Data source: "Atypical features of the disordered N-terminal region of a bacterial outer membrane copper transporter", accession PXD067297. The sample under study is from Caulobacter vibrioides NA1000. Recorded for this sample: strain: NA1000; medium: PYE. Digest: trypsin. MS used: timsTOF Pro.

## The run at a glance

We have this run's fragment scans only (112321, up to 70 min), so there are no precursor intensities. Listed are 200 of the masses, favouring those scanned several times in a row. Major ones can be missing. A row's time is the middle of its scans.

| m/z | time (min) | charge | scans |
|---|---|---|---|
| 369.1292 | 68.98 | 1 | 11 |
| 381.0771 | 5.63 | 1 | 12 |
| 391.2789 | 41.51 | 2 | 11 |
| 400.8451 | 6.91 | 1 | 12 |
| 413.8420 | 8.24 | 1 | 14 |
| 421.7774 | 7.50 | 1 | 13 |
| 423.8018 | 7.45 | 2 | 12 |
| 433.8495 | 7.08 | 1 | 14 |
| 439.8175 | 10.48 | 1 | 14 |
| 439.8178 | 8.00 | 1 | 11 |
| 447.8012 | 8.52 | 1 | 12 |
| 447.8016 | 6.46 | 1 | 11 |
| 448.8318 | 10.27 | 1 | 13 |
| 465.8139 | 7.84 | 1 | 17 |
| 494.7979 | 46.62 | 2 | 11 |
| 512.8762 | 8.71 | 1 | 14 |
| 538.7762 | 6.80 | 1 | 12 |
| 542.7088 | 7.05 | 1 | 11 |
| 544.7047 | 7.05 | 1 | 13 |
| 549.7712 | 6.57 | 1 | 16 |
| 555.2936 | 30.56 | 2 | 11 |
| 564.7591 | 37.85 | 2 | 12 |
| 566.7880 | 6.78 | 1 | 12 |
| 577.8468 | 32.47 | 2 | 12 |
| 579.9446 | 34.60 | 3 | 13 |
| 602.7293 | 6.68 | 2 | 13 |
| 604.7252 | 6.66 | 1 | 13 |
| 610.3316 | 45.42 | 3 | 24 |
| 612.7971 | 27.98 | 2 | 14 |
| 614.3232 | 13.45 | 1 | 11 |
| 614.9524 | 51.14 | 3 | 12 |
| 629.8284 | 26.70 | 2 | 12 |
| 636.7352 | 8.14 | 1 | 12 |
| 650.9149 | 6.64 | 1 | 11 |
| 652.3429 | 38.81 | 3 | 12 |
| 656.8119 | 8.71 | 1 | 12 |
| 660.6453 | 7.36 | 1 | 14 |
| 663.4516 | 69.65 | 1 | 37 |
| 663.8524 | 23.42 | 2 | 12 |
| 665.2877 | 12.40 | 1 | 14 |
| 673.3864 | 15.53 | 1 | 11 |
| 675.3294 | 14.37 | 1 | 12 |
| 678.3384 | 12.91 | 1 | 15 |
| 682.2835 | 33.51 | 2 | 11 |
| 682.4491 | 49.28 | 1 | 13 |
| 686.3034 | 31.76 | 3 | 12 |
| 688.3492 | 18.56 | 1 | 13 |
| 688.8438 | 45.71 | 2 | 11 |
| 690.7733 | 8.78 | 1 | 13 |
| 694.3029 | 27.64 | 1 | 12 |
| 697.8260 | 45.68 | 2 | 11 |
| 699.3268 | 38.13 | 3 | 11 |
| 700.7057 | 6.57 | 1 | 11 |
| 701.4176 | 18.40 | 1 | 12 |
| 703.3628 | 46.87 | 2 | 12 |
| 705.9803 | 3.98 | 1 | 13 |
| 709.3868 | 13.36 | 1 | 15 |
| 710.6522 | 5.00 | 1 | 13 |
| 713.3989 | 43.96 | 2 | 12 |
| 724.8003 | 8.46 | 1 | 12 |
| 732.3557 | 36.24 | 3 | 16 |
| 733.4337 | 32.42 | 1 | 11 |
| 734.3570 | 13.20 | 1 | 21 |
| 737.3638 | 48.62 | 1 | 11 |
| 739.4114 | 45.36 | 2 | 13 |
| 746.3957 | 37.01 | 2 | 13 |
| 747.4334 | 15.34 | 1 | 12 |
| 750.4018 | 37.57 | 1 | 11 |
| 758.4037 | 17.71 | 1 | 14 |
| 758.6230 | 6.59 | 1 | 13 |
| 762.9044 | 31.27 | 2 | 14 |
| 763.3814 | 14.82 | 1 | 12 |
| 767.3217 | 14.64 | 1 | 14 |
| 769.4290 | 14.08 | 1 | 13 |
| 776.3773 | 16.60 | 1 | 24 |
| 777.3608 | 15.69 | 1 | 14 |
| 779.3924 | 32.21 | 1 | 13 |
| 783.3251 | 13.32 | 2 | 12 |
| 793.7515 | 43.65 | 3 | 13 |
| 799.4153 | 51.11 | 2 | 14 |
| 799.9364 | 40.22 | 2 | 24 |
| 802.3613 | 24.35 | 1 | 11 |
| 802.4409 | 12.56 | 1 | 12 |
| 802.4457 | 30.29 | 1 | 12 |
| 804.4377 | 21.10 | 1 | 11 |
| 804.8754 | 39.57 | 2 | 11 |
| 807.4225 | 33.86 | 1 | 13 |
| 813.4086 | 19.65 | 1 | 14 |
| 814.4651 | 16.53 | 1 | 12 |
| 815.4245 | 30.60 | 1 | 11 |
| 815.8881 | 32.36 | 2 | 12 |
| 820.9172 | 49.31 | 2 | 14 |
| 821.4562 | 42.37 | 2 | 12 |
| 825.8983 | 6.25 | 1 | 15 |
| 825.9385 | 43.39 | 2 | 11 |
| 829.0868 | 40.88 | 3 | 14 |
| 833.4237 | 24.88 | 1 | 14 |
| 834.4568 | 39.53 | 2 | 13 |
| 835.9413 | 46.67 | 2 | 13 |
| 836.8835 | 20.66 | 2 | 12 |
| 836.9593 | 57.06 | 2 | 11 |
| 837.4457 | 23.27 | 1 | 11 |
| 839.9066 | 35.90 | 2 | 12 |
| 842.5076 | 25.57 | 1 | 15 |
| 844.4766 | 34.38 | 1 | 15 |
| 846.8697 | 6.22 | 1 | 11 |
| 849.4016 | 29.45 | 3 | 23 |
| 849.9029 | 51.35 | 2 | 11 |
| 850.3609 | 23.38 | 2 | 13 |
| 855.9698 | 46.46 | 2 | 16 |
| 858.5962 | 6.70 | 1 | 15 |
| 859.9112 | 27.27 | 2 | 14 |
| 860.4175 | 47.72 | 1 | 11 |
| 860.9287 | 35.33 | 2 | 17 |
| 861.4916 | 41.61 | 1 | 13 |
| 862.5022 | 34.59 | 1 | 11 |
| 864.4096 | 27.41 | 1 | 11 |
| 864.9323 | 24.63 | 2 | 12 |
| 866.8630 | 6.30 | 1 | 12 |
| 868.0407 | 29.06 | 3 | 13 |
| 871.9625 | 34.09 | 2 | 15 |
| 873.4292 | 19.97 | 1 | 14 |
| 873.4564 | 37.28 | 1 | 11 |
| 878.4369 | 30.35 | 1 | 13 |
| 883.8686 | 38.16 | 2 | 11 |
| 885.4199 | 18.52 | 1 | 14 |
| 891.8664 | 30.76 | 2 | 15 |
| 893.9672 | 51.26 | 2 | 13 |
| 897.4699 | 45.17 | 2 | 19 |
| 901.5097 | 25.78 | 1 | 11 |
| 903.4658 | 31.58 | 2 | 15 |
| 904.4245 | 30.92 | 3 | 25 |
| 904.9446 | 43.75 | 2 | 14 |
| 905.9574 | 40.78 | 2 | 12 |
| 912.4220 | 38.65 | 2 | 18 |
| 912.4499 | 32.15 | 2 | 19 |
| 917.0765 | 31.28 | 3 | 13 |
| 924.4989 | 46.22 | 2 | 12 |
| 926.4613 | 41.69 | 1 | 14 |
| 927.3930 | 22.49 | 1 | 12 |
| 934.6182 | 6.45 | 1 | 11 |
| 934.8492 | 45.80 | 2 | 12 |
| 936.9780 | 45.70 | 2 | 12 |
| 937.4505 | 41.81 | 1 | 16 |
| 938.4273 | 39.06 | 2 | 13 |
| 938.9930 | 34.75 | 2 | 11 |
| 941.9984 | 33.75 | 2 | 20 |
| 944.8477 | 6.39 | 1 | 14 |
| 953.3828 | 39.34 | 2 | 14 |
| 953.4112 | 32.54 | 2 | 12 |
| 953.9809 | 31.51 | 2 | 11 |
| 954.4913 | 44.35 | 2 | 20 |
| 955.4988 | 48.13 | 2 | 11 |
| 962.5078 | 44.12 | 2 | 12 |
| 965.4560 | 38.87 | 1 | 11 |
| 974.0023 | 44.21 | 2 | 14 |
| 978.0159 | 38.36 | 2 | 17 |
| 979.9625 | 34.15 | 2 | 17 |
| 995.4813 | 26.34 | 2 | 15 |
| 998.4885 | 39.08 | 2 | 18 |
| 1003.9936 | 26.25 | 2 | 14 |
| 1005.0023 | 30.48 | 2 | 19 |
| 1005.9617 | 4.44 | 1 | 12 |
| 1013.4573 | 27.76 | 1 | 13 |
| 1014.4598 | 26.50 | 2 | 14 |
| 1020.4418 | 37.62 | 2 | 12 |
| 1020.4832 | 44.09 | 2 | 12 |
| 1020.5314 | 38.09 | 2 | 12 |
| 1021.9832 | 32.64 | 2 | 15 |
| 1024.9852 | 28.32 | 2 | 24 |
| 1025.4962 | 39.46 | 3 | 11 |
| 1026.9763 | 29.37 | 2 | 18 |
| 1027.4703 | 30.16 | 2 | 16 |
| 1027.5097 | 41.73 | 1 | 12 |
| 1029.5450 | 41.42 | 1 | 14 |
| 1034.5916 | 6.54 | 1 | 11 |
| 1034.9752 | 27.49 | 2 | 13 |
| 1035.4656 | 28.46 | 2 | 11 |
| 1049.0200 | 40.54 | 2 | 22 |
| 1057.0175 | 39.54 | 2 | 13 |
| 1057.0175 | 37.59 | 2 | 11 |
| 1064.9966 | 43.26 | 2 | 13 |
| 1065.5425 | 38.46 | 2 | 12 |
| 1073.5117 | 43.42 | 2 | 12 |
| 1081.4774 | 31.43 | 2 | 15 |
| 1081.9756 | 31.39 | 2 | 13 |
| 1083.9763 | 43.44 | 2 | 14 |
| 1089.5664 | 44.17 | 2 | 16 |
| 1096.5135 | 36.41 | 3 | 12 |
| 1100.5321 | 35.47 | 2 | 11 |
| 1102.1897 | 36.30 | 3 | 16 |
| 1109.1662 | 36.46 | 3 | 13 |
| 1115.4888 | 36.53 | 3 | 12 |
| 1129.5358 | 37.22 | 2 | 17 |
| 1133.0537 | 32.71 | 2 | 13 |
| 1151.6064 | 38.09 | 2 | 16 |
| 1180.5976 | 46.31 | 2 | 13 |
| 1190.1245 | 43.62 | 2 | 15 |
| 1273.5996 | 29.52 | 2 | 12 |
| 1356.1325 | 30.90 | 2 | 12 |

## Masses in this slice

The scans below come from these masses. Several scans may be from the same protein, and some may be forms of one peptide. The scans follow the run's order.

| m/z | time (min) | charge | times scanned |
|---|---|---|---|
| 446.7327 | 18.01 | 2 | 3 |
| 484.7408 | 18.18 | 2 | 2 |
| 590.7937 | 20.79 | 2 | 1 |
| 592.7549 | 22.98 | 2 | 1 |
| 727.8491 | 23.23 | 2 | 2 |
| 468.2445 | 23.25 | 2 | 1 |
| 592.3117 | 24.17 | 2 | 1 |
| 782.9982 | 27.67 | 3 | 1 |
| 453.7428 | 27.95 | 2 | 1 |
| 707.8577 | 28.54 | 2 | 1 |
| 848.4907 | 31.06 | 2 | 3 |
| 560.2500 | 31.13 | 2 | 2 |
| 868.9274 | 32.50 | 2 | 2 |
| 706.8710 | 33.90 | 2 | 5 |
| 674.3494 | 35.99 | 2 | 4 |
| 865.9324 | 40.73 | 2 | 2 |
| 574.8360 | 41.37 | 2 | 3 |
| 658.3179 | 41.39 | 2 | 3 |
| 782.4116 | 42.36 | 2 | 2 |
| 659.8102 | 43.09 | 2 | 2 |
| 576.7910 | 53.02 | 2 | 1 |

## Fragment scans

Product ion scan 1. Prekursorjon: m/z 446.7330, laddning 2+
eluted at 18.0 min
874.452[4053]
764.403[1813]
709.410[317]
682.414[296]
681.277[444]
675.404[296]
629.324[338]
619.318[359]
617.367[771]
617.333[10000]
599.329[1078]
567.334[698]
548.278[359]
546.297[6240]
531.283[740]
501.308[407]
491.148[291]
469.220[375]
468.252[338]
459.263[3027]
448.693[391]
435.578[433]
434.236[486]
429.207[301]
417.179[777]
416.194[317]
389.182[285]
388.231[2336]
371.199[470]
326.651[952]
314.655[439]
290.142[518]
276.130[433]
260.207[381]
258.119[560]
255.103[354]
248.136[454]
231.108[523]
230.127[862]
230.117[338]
Best candidate: QFASAVNR, probability 99%
From: Methionine--tRNA ligase (metG, B8H5U4)
What each peak is:
a2	248.136
b2-H2O	258.119
b2	276.130
y3-NH3	371.199
y3	388.231
b4-H2O	416.194
b4-NH3	417.179
y4	459.263
y5	546.297
y6-H2O	599.329
y6	617.333
y7	764.403

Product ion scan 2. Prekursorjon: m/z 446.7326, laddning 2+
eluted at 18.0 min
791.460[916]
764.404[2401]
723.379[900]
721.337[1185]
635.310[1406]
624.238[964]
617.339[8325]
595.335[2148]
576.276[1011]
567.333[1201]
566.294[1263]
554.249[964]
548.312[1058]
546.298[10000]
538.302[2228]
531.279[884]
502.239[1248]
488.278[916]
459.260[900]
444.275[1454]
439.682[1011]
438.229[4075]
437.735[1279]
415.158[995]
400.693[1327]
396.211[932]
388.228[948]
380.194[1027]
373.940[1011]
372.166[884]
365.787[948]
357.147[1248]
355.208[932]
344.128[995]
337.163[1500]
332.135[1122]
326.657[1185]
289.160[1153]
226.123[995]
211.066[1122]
The same precursor as scan 1 and at about the same time. Shared peaks include that scan's y3, y4, y5, y6 and y7.
Best candidate: QFASAVNR, probability 99%
From: Methionine--tRNA ligase (metG, B8H5U4)
What each peak is:
y2	289.160
y3	388.228
parent-H2O++	437.735
parent-NH3++	438.229
y4	459.260
y5	546.298
y6	617.339
y7	764.404

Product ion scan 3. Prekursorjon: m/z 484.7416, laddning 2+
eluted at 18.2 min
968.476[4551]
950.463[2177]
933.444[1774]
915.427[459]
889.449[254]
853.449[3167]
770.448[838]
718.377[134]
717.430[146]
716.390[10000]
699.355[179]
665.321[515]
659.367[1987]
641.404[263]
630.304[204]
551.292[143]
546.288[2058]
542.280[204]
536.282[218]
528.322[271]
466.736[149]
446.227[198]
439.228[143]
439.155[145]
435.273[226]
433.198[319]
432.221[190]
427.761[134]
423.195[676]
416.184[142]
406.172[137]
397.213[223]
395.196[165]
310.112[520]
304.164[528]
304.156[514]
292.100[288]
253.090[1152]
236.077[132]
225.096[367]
Best candidate: DHGLIEER, probability 99%
From: Methionine--tRNA ligase (metG, B8H5U4)
What each peak is:
a2	225.096
b2	253.090
b3-H2O	292.100
y2	304.164
b3	310.112
b4	423.195
y3	433.198
b5	536.282
y4	546.288
y5	659.367
b6	665.321
y6-NH3	699.355
y6	716.390
y7	853.449
parent	968.476

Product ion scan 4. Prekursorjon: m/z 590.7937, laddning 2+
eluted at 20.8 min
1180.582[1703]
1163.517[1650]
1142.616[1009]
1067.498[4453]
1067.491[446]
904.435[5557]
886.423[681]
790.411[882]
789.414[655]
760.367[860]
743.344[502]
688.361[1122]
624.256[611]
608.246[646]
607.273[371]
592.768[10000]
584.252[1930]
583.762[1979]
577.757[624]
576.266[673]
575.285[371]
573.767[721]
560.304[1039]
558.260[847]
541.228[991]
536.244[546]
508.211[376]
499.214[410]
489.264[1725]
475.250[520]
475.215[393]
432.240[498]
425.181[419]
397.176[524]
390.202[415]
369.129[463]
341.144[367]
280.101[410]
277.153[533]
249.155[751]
Best candidate: IYDTQAGLGDK, probability 99%
From: TonB-dependent receptor (CCNA_00338, A0A0H3C5N1)
What each peak is:
a2	249.155
b2	277.153
y4	432.240
b4-H2O	475.215
y5	489.264
y6	560.304
y7	688.361
y8	789.414
y9-H2O	886.423
y9	904.435
y10	1067.498
parent	1180.582

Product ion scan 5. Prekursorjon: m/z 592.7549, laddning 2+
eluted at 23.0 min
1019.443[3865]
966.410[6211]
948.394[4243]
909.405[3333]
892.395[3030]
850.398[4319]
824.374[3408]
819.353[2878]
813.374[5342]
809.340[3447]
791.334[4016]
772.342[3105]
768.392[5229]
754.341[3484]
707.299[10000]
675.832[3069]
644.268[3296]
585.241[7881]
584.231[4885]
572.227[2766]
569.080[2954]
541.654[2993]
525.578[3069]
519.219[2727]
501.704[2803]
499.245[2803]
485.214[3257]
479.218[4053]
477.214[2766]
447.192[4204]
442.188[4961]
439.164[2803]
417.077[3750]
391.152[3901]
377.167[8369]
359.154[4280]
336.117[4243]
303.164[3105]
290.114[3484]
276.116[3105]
Best candidate: DGYGSNLTTGAE, probability 80%
From: TonB-dependent receptor (CCNA_00338, A0A0H3C5N1), if the peptide is right
What each peak is:
y3	276.116
b3	336.117
y4-H2O	359.154
y4	377.167
b7	707.299
b8-NH3	791.334
b9	909.405
b10-H2O	948.394
b10	966.410
b11-H2O	1019.443

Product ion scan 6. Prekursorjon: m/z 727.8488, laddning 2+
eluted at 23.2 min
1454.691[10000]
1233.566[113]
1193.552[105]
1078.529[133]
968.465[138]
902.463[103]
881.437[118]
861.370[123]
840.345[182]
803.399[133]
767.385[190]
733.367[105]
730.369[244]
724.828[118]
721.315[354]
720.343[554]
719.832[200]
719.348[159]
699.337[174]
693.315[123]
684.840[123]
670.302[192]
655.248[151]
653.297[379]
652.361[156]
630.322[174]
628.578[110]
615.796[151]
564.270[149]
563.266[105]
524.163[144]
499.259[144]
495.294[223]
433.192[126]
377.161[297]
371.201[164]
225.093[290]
Best candidate: RVDQMVYSVDDK, probability 75%
From: Methionine--tRNA ligase (metG, B8H5U4), if the peptide is right
What each peak is:
b3	371.201
y3	377.161
b4	499.259
y5	563.266
b9	1078.529
b10	1193.552
parent	1454.691

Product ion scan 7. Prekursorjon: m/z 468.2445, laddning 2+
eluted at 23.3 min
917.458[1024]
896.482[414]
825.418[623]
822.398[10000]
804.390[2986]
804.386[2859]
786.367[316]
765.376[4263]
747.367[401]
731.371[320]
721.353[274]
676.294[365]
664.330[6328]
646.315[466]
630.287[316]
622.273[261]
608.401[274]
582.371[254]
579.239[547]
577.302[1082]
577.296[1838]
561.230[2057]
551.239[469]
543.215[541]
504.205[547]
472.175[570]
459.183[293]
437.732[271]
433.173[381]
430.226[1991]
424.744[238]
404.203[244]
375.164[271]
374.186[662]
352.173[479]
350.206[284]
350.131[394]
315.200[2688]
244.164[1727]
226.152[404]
Best candidate: LGTSFDAPK, probability 99%
From: Molybdopterin-guanine dinucleotide biosynthesis protein A (CCNA_02098, A0A0H3C9I1)
What each peak is:
y2-H2O	226.152
y2	244.164
y3	315.200
internal SFD	350.131
y7-H2O++	374.186
y4	430.226
y5	577.296
y6-H2O	646.315
y6	664.330
y7-H2O	747.367
y7	765.376
y8-H2O	804.390
y8	822.398

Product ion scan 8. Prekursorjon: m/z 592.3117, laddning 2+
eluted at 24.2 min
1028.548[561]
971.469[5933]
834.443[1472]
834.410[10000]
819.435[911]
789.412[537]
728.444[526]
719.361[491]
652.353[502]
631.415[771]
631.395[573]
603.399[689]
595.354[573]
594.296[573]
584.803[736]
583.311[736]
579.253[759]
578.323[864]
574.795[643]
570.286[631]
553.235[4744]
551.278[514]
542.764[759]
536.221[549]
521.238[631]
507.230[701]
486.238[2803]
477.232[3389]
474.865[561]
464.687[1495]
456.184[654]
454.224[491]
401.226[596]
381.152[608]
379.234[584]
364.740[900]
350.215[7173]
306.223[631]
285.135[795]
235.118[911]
Best candidate: VLHPALPGDAGH, probability 80%
From: Cystathionine beta-lyase (CCNA_01491, A0A0H3C825), if the peptide is right
What each peak is:
internal HP	235.118
b3	350.215
internal PALP	379.234
y4-H2O	381.152
y5	456.184
y10-H2O++	477.232
y10++	486.238
internal PALPGD	551.278
y6	553.235
parent-H2O++	583.311
a6	603.399
b6	631.395
b7	728.444
y9	834.410
y10	971.469
b11	1028.548

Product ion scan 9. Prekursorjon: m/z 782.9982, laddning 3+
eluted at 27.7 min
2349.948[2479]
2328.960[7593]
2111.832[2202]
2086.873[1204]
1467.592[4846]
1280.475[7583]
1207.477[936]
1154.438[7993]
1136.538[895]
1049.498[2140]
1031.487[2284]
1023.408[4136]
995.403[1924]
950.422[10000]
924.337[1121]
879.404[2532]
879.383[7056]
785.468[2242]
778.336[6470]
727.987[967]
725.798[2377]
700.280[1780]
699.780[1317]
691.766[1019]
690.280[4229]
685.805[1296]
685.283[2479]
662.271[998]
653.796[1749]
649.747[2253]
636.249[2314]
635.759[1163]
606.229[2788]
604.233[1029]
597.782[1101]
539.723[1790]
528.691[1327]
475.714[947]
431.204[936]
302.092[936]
Best candidate: YVGGHSDC(cam)FMGSVATC(cam)DDAVAK, probability 90%
From: Cystathionine beta-lyase (CCNA_01491, A0A0H3C825)
What each peak is:
y9++	475.714
b11++	606.229
b12++	649.747
y13-H2O++	653.796
b13-H2O++	690.280
b14-H2O++	725.798
y7	778.336
y8	879.383
y9	950.422
a9	995.403
b9	1023.408
y10-H2O	1031.487
y10	1049.498
y11	1136.538
b10	1154.438
b12-H2O	1280.475
b20-H2O	2111.832

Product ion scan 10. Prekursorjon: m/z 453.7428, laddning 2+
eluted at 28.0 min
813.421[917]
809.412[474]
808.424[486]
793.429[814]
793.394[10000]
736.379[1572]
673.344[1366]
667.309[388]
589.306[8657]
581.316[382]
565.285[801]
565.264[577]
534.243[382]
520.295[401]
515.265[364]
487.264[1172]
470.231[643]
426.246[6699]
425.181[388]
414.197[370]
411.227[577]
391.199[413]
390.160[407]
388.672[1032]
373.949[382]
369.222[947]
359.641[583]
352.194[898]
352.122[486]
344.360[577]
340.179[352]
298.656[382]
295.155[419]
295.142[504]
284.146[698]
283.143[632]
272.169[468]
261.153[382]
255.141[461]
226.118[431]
Best candidate: IGFYGPPR, probability 99%
From: TonB-dependent receptor (CCNA_00338, A0A0H3C5N1)
What each peak is:
y2-NH3	255.141
y2	272.169
y5++	295.155
y3-NH3	352.194
y3	369.222
internal GFYG	425.181
y4	426.246
y5	589.306
y6	736.379
y7	793.394

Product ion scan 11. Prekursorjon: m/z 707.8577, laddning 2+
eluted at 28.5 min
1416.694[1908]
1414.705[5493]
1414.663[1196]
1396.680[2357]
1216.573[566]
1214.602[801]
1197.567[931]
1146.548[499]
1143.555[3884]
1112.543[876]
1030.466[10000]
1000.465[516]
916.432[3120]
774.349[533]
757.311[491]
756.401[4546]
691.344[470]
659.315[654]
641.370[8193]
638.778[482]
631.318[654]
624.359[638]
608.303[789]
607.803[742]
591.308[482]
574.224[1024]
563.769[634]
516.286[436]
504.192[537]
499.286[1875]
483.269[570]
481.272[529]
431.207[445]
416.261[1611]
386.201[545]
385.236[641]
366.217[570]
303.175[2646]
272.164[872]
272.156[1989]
Best candidate: SLALNC(cam)DPQLGAR, probability 99%
From: Cystathionine beta-lyase (CCNA_01491, A0A0H3C825)
What each peak is:
b3	272.164
y3	303.175
y4	416.261
b5-H2O	481.272
b5	499.286
y10-NH3++	563.769
y11++	607.803
y11++ iso1	608.303
y6-NH3	624.359
y6	641.370
b6	659.315
y7	756.401
b7-NH3	757.311
b7	774.349
y8	916.432
y9	1030.466
b10	1112.543
y10	1143.555
y11-NH3	1197.567
y11	1214.602
parent	1414.705

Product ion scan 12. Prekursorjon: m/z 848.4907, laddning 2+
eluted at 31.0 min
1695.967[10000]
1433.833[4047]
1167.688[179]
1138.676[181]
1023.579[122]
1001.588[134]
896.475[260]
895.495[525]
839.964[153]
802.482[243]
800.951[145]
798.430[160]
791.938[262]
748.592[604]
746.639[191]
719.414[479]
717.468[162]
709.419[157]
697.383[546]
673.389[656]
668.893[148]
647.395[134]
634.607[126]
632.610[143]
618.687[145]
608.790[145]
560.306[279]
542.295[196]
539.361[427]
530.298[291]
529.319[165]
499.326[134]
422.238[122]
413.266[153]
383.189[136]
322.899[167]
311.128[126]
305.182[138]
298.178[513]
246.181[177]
Best candidate: VYPSLLKPTPAPGEVK, probability 99%
From: Molybdopterin-guanine dinucleotide biosynthesis protein A (CCNA_02098, A0A0H3C9I1)
What each peak is:
y2	246.181
internal PSL	298.178
internal PGEV	383.189
b5-H2O	542.295
b5	560.306
y13++	668.893
b6	673.389
y7	697.383
y8	798.430
parent-NH3++	839.964
y9	895.495
y10	1023.579
b11	1167.688
y14	1433.833
parent	1695.967

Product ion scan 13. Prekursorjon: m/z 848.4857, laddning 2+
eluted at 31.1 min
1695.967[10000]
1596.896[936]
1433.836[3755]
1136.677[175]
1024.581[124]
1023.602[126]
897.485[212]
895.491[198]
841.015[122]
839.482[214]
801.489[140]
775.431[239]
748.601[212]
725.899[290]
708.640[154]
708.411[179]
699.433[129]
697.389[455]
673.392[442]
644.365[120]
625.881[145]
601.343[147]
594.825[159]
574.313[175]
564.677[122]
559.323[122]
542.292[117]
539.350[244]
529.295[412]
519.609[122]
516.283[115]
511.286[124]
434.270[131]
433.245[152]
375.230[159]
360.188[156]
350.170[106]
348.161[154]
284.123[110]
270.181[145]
The same precursor as scan 12 and at about the same time. Shared peaks include scan 12's b6, y7, y9, y10 and y14.
Best candidate: VYPSLLKPTPAPGEVK, probability 99%
From: Molybdopterin-guanine dinucleotide biosynthesis protein A (CCNA_02098, A0A0H3C9I1)
What each peak is:
internal PGE	284.123
b3	360.188
y3	375.230
y5-H2O	511.286
y5	529.295
b5-H2O	542.292
b6	673.392
y7	697.389
y14-H2O++	708.411
b14++	725.899
b15++	775.431
b7	801.489
parent-H2O++	839.482
y9	895.491
y10	1023.602
y11	1136.677
y14	1433.836
y15	1596.896
parent	1695.967

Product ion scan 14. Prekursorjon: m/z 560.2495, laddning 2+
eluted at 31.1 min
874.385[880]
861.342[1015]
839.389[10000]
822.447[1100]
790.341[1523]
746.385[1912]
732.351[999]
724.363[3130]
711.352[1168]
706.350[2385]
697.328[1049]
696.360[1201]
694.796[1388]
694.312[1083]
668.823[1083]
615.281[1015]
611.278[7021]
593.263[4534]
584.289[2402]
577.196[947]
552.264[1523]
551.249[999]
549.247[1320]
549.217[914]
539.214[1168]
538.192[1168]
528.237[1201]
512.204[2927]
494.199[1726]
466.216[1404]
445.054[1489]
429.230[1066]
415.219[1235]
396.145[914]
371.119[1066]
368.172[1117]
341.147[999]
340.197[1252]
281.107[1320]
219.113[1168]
Best candidate: GHTDTVIDFD, probability 80%
From: TonB-dependent receptor (CCNA_00338, A0A0H3C5N1), if the peptide is right
What each peak is:
b5-H2O	494.199
b5	512.204
parent-H2O++	551.249
b6-H2O	593.263
b6	611.278
b7-H2O	706.350
b7	724.363
b8	839.389

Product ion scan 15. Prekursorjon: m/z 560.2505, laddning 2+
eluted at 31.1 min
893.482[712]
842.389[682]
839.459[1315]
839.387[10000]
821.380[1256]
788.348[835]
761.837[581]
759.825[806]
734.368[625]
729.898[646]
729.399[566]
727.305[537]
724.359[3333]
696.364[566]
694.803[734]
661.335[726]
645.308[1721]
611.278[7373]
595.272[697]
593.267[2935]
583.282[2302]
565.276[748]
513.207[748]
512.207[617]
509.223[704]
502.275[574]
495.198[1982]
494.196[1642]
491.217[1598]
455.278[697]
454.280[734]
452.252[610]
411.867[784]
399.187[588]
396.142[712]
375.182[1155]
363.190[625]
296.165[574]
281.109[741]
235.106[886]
Best candidate: GHTDTVIDFD, probability 80%
From: TonB-dependent receptor (CCNA_00338, A0A0H3C5N1), if the peptide is right
What each peak is:
y2	281.109
y3	396.142
y4-H2O	491.217
b5-H2O	494.196
y4	509.223
b5	512.207
a6	583.282
b6-H2O	593.267
b6	611.278
a7	696.364
b7	724.359
b8-H2O	821.380
b8	839.387

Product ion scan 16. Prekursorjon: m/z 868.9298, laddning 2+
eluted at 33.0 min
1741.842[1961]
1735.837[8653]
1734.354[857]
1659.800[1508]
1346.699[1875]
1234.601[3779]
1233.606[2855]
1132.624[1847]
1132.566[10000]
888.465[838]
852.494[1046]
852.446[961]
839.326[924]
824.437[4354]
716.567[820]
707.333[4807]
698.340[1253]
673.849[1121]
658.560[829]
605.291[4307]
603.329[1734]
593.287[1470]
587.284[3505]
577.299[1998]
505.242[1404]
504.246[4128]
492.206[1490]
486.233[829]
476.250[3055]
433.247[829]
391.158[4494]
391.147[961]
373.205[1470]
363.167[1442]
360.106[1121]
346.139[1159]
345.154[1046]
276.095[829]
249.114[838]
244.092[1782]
Best candidate: GDAFITPQTVNGYKPE, probability 90%
From: TonB-dependent receptor (CCNA_00338, A0A0H3C5N1)
What each peak is:
b3	244.092
a4	363.167
y3	373.205
b4	391.158
internal AFIT	433.247
a5	476.250
b5-H2O	486.233
b5	504.246
a6	577.299
b6-H2O	587.284
y5	593.287
b6	605.291
y12++	673.849
y6	707.333
y10	1132.566
y11	1233.606
y11 iso1	1234.601
y12	1346.699

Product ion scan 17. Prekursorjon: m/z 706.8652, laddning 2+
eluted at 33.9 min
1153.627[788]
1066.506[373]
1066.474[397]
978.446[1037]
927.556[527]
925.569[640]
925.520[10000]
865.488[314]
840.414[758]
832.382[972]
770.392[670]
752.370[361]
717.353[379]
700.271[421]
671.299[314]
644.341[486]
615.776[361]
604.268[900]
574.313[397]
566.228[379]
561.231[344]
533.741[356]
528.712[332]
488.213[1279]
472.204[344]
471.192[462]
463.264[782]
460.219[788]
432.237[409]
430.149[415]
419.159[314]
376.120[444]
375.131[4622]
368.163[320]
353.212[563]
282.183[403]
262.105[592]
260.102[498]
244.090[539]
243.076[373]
Best candidate: MQDIPAIAAAANAR, probability 65%
From: Cystathionine beta-lyase (CCNA_01491, A0A0H3C825), if the peptide is right
What each peak is:
b2-NH3	243.076
internal QD	244.090
b2	260.102
b3	375.131
a4	460.219
y10++	463.264
b4-NH3	471.192
b4	488.213
y7	644.341
b7-NH3	752.370
b8	840.414
y10	925.520
y12	1153.627

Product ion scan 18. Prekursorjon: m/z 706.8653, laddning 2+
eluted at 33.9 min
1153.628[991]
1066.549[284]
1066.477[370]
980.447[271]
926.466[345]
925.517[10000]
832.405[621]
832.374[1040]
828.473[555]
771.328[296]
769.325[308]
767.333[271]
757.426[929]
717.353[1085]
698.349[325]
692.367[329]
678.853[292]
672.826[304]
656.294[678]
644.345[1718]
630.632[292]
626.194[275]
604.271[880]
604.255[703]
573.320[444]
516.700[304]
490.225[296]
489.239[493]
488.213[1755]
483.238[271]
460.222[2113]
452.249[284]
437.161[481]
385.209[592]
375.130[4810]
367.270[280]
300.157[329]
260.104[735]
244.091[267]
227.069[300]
Best candidate: MQDIPAIAAAANAR, probability 99%
From: Cystathionine beta-lyase (CCNA_01491, A0A0H3C825)
What each peak is:
internal QD	244.091
b2	260.104
b3	375.130
a4	460.222
b4	488.213
y7	644.345
parent-NH3++	698.349
y8	757.426
y9	828.473
y10	925.517
y12	1153.628

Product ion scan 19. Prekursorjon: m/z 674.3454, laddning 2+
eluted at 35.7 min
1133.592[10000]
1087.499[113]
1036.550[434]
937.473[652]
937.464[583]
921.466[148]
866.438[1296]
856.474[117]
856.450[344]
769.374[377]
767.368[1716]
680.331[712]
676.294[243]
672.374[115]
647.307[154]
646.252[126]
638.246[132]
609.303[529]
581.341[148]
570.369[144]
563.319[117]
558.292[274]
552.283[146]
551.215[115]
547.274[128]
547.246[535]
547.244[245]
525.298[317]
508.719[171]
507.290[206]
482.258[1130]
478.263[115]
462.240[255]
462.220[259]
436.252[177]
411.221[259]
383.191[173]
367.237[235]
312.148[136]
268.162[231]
Best candidate: DVPVAVSAFSAER, probability 99%
From: TonB-dependent receptor (CCNA_00338, A0A0H3C5N1)
What each peak is:
b4	411.221
b5	482.258
internal PVAVSA	525.298
y11-H2O++	558.292
b6-H2O	563.319
y5	609.303
y6	680.331
y7	767.368
y8	866.438
y9	937.473
y10	1036.550
y11	1133.592

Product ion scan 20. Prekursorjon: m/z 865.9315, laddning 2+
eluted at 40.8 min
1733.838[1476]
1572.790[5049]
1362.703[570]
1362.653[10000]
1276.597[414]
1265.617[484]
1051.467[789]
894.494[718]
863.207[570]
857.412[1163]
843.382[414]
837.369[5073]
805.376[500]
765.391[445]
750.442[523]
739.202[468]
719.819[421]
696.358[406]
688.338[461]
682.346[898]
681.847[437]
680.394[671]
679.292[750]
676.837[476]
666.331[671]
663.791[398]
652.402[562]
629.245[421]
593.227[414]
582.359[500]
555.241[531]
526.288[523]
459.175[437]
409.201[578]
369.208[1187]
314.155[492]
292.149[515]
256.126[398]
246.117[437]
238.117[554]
Best candidate: GTPLPTLDVPATYDDR, probability 90%
From: TonB-dependent receptor (CCNA_00338, A0A0H3C5N1)
What each peak is:
b3-H2O	238.117
b3	256.126
b4	369.208
internal PTLDV	526.288
a7	652.402
b7	680.394
y7	837.369
parent-NH3++	857.412
b9	894.494
y9	1051.467
y11	1265.617
y12	1362.653
y14	1572.790

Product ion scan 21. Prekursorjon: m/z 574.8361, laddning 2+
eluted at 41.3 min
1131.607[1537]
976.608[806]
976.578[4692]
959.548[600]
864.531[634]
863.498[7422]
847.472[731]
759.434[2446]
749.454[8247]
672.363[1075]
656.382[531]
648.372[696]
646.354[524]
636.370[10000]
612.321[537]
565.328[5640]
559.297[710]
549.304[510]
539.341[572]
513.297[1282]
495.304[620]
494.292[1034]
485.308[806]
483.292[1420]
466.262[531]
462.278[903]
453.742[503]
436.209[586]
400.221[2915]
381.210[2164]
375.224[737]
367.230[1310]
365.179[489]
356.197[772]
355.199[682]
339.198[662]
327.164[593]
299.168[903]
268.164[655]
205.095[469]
Best candidate: TALNLAALYAK, probability 99%
From: Methionine--tRNA ligase (metG, B8H5U4)
What each peak is:
b3-H2O	268.164
internal ALN	299.168
y3	381.210
b4	400.221
a5	485.308
y4	494.292
b5	513.297
y5	565.328
y6	636.370
y7	749.454
y8	863.498
y9-NH3	959.548
y9	976.578

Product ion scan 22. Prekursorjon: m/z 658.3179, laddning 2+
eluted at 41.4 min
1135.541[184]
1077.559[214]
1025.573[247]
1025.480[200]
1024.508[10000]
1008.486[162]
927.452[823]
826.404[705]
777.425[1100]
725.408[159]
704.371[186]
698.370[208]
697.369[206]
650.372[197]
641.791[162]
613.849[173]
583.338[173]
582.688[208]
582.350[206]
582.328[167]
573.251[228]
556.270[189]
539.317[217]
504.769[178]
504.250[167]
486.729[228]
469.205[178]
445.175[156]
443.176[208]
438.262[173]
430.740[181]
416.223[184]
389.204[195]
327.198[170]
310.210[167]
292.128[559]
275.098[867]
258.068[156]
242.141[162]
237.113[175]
Best candidate: YQPTEDLFFR, probability 99%
From: TonB-dependent receptor (CCNA_00338, A0A0H3C5N1)
What each peak is:
b2-NH3	275.098
b2	292.128
internal PTED	443.176
y8-NH3++	504.250
y4	582.350
y5	697.369
y6	826.404
y7	927.452
y8	1024.508
y9-NH3	1135.541

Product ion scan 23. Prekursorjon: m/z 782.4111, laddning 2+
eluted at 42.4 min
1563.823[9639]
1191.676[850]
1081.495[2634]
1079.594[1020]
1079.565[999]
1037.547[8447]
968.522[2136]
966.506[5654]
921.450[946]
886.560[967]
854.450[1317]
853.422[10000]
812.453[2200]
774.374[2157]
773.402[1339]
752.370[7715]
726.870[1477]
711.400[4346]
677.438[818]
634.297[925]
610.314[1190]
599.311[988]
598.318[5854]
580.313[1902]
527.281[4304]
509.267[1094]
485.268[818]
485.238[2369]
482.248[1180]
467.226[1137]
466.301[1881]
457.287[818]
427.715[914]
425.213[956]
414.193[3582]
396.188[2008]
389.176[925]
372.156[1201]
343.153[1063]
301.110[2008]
Best candidate: LAGGDLAITPMVSYR, probability 90%
From: TonB-dependent receptor (CCNA_00338, A0A0H3C5N1)
What each peak is:
b5-H2O	396.188
b5	414.193
y3	425.213
b6-H2O	509.267
b6	527.281
b7-H2O	580.313
b7	598.318
b8	711.400
y6	752.370
parent-H2O++	773.402
b9	812.453
y7	853.422
y8	966.506
y9	1037.547
parent	1563.823

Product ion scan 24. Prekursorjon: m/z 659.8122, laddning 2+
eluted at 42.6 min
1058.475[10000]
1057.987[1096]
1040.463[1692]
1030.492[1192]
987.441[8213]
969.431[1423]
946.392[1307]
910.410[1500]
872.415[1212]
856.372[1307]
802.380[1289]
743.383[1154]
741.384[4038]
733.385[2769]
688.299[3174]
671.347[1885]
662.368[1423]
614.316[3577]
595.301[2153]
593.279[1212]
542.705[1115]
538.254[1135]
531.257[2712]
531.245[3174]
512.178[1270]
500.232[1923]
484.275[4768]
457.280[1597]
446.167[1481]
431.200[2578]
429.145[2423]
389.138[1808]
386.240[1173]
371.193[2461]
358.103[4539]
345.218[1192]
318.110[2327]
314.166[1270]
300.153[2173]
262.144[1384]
Best candidate: LADLAEQMDAIE, probability 99%
From: Methionine--tRNA ligase (metG, B8H5U4)
What each peak is:
b3	300.153
y3-H2O	314.166
internal MDA	318.110
internal ADLA	371.193
internal QMDA	446.167
b5	484.275
b6-H2O	595.301
y6-H2O	688.299
b8	872.415
b9-H2O	969.431
b9	987.441
b10-H2O	1040.463
b10	1058.475

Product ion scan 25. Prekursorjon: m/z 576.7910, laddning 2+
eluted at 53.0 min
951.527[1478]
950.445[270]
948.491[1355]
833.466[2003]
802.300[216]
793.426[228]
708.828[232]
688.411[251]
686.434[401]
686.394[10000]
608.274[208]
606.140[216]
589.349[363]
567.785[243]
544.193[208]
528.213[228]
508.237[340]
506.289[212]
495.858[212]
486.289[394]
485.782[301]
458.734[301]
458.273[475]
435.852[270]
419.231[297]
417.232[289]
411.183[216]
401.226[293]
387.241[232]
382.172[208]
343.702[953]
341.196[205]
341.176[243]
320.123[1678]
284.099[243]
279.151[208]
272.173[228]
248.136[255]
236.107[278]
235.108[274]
Best candidate: GFDFPLGFPR, probability 99%
From: Molybdopterin-guanine dinucleotide biosynthesis protein A (CCNA_02098, A0A0H3C9I1)
What each peak is:
y2	272.173
b3	320.123
y6++	343.702
y3-H2O	401.226
y7++	417.232
parent-H2O++	567.785
y5	589.349
y6	686.394
y7	833.466
y8	948.491

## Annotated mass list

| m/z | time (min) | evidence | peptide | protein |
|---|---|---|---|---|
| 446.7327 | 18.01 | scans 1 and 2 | QFASAVNR | metG |
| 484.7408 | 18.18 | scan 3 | DHGLIEER | metG |
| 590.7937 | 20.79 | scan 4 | IYDTQAGLGDK | TonB-dependent receptor (A0A0H3C5N1) |
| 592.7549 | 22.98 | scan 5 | DGYGSNLTTGAE (uncertain) | TonB-dependent receptor (A0A0H3C5N1), if the peptide is right |
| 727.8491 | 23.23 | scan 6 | RVDQMVYSVDDK (uncertain) | metG, if the peptide is right |
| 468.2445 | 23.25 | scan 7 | LGTSFDAPK | Molybdopterin-guanine dinucleotide biosynthesis protein A (A0A0H3C9I1) |
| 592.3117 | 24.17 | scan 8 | VLHPALPGDAGH (uncertain) | Cystathionine beta-lyase (A0A0H3C825), if the peptide is right |
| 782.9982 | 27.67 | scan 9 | YVGGHSDC(cam)FMGSVATC(cam)DDAVAK | Cystathionine beta-lyase (A0A0H3C825) |
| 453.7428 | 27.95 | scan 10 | IGFYGPPR | TonB-dependent receptor (A0A0H3C5N1) |
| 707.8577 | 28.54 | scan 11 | SLALNC(cam)DPQLGAR | Cystathionine beta-lyase (A0A0H3C825) |
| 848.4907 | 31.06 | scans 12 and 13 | VYPSLLKPTPAPGEVK | Molybdopterin-guanine dinucleotide biosynthesis protein A (A0A0H3C9I1) |
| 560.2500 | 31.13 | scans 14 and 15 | GHTDTVIDFD (uncertain) | TonB-dependent receptor (A0A0H3C5N1), if the peptide is right |
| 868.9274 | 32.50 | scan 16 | GDAFITPQTVNGYKPE | TonB-dependent receptor (A0A0H3C5N1) |
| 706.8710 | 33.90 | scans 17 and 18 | MQDIPAIAAAANAR | Cystathionine beta-lyase (A0A0H3C825) |
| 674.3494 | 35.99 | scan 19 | DVPVAVSAFSAER | TonB-dependent receptor (A0A0H3C5N1) |
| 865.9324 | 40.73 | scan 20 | GTPLPTLDVPATYDDR | TonB-dependent receptor (A0A0H3C5N1) |
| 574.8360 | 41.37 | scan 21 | TALNLAALYAK | metG |
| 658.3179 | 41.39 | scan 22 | YQPTEDLFFR | TonB-dependent receptor (A0A0H3C5N1) |
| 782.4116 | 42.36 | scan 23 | LAGGDLAITPMVSYR | TonB-dependent receptor (A0A0H3C5N1) |
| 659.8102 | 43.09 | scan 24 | LADLAEQMDAIE | metG |
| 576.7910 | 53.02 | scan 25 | GFDFPLGFPR | Molybdopterin-guanine dinucleotide biosynthesis protein A (A0A0H3C9I1) |

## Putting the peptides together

- Scans 1, 2, 3, 21 and 24: 4 peptides of Methionine--tRNA ligase (metG, B8H5U4). These scans cover residues 113-120, 385-392, 438-449 and 490-500 of its 569 residues. Scan 6 may belong here too.
- Scans 4, 10, 16, 19, 20, 22 and 23: 7 peptides of TonB-dependent receptor (CCNA_00338, A0A0H3C5N1). These scans cover residues 52-64, 237-246, 277-287, 328-343, 498-513, 650-664 and 729-736 of its 746 residues. Scans 5, 14 and 15 may belong here too.
- Scans 7, 12, 13 and 25: 3 peptides of Molybdopterin-guanine dinucleotide biosynthesis protein A (CCNA_02098, A0A0H3C9I1). These scans cover residues 73-82, 234-249 and 270-278 of its 298 residues.
- Scans 9, 11 and 18: 3 peptides of Cystathionine beta-lyase (CCNA_01491, A0A0H3C825). These scans cover residues 155-168, 201-222 and 335-347 of its 386 residues. Scans 8 and 17 may belong here too.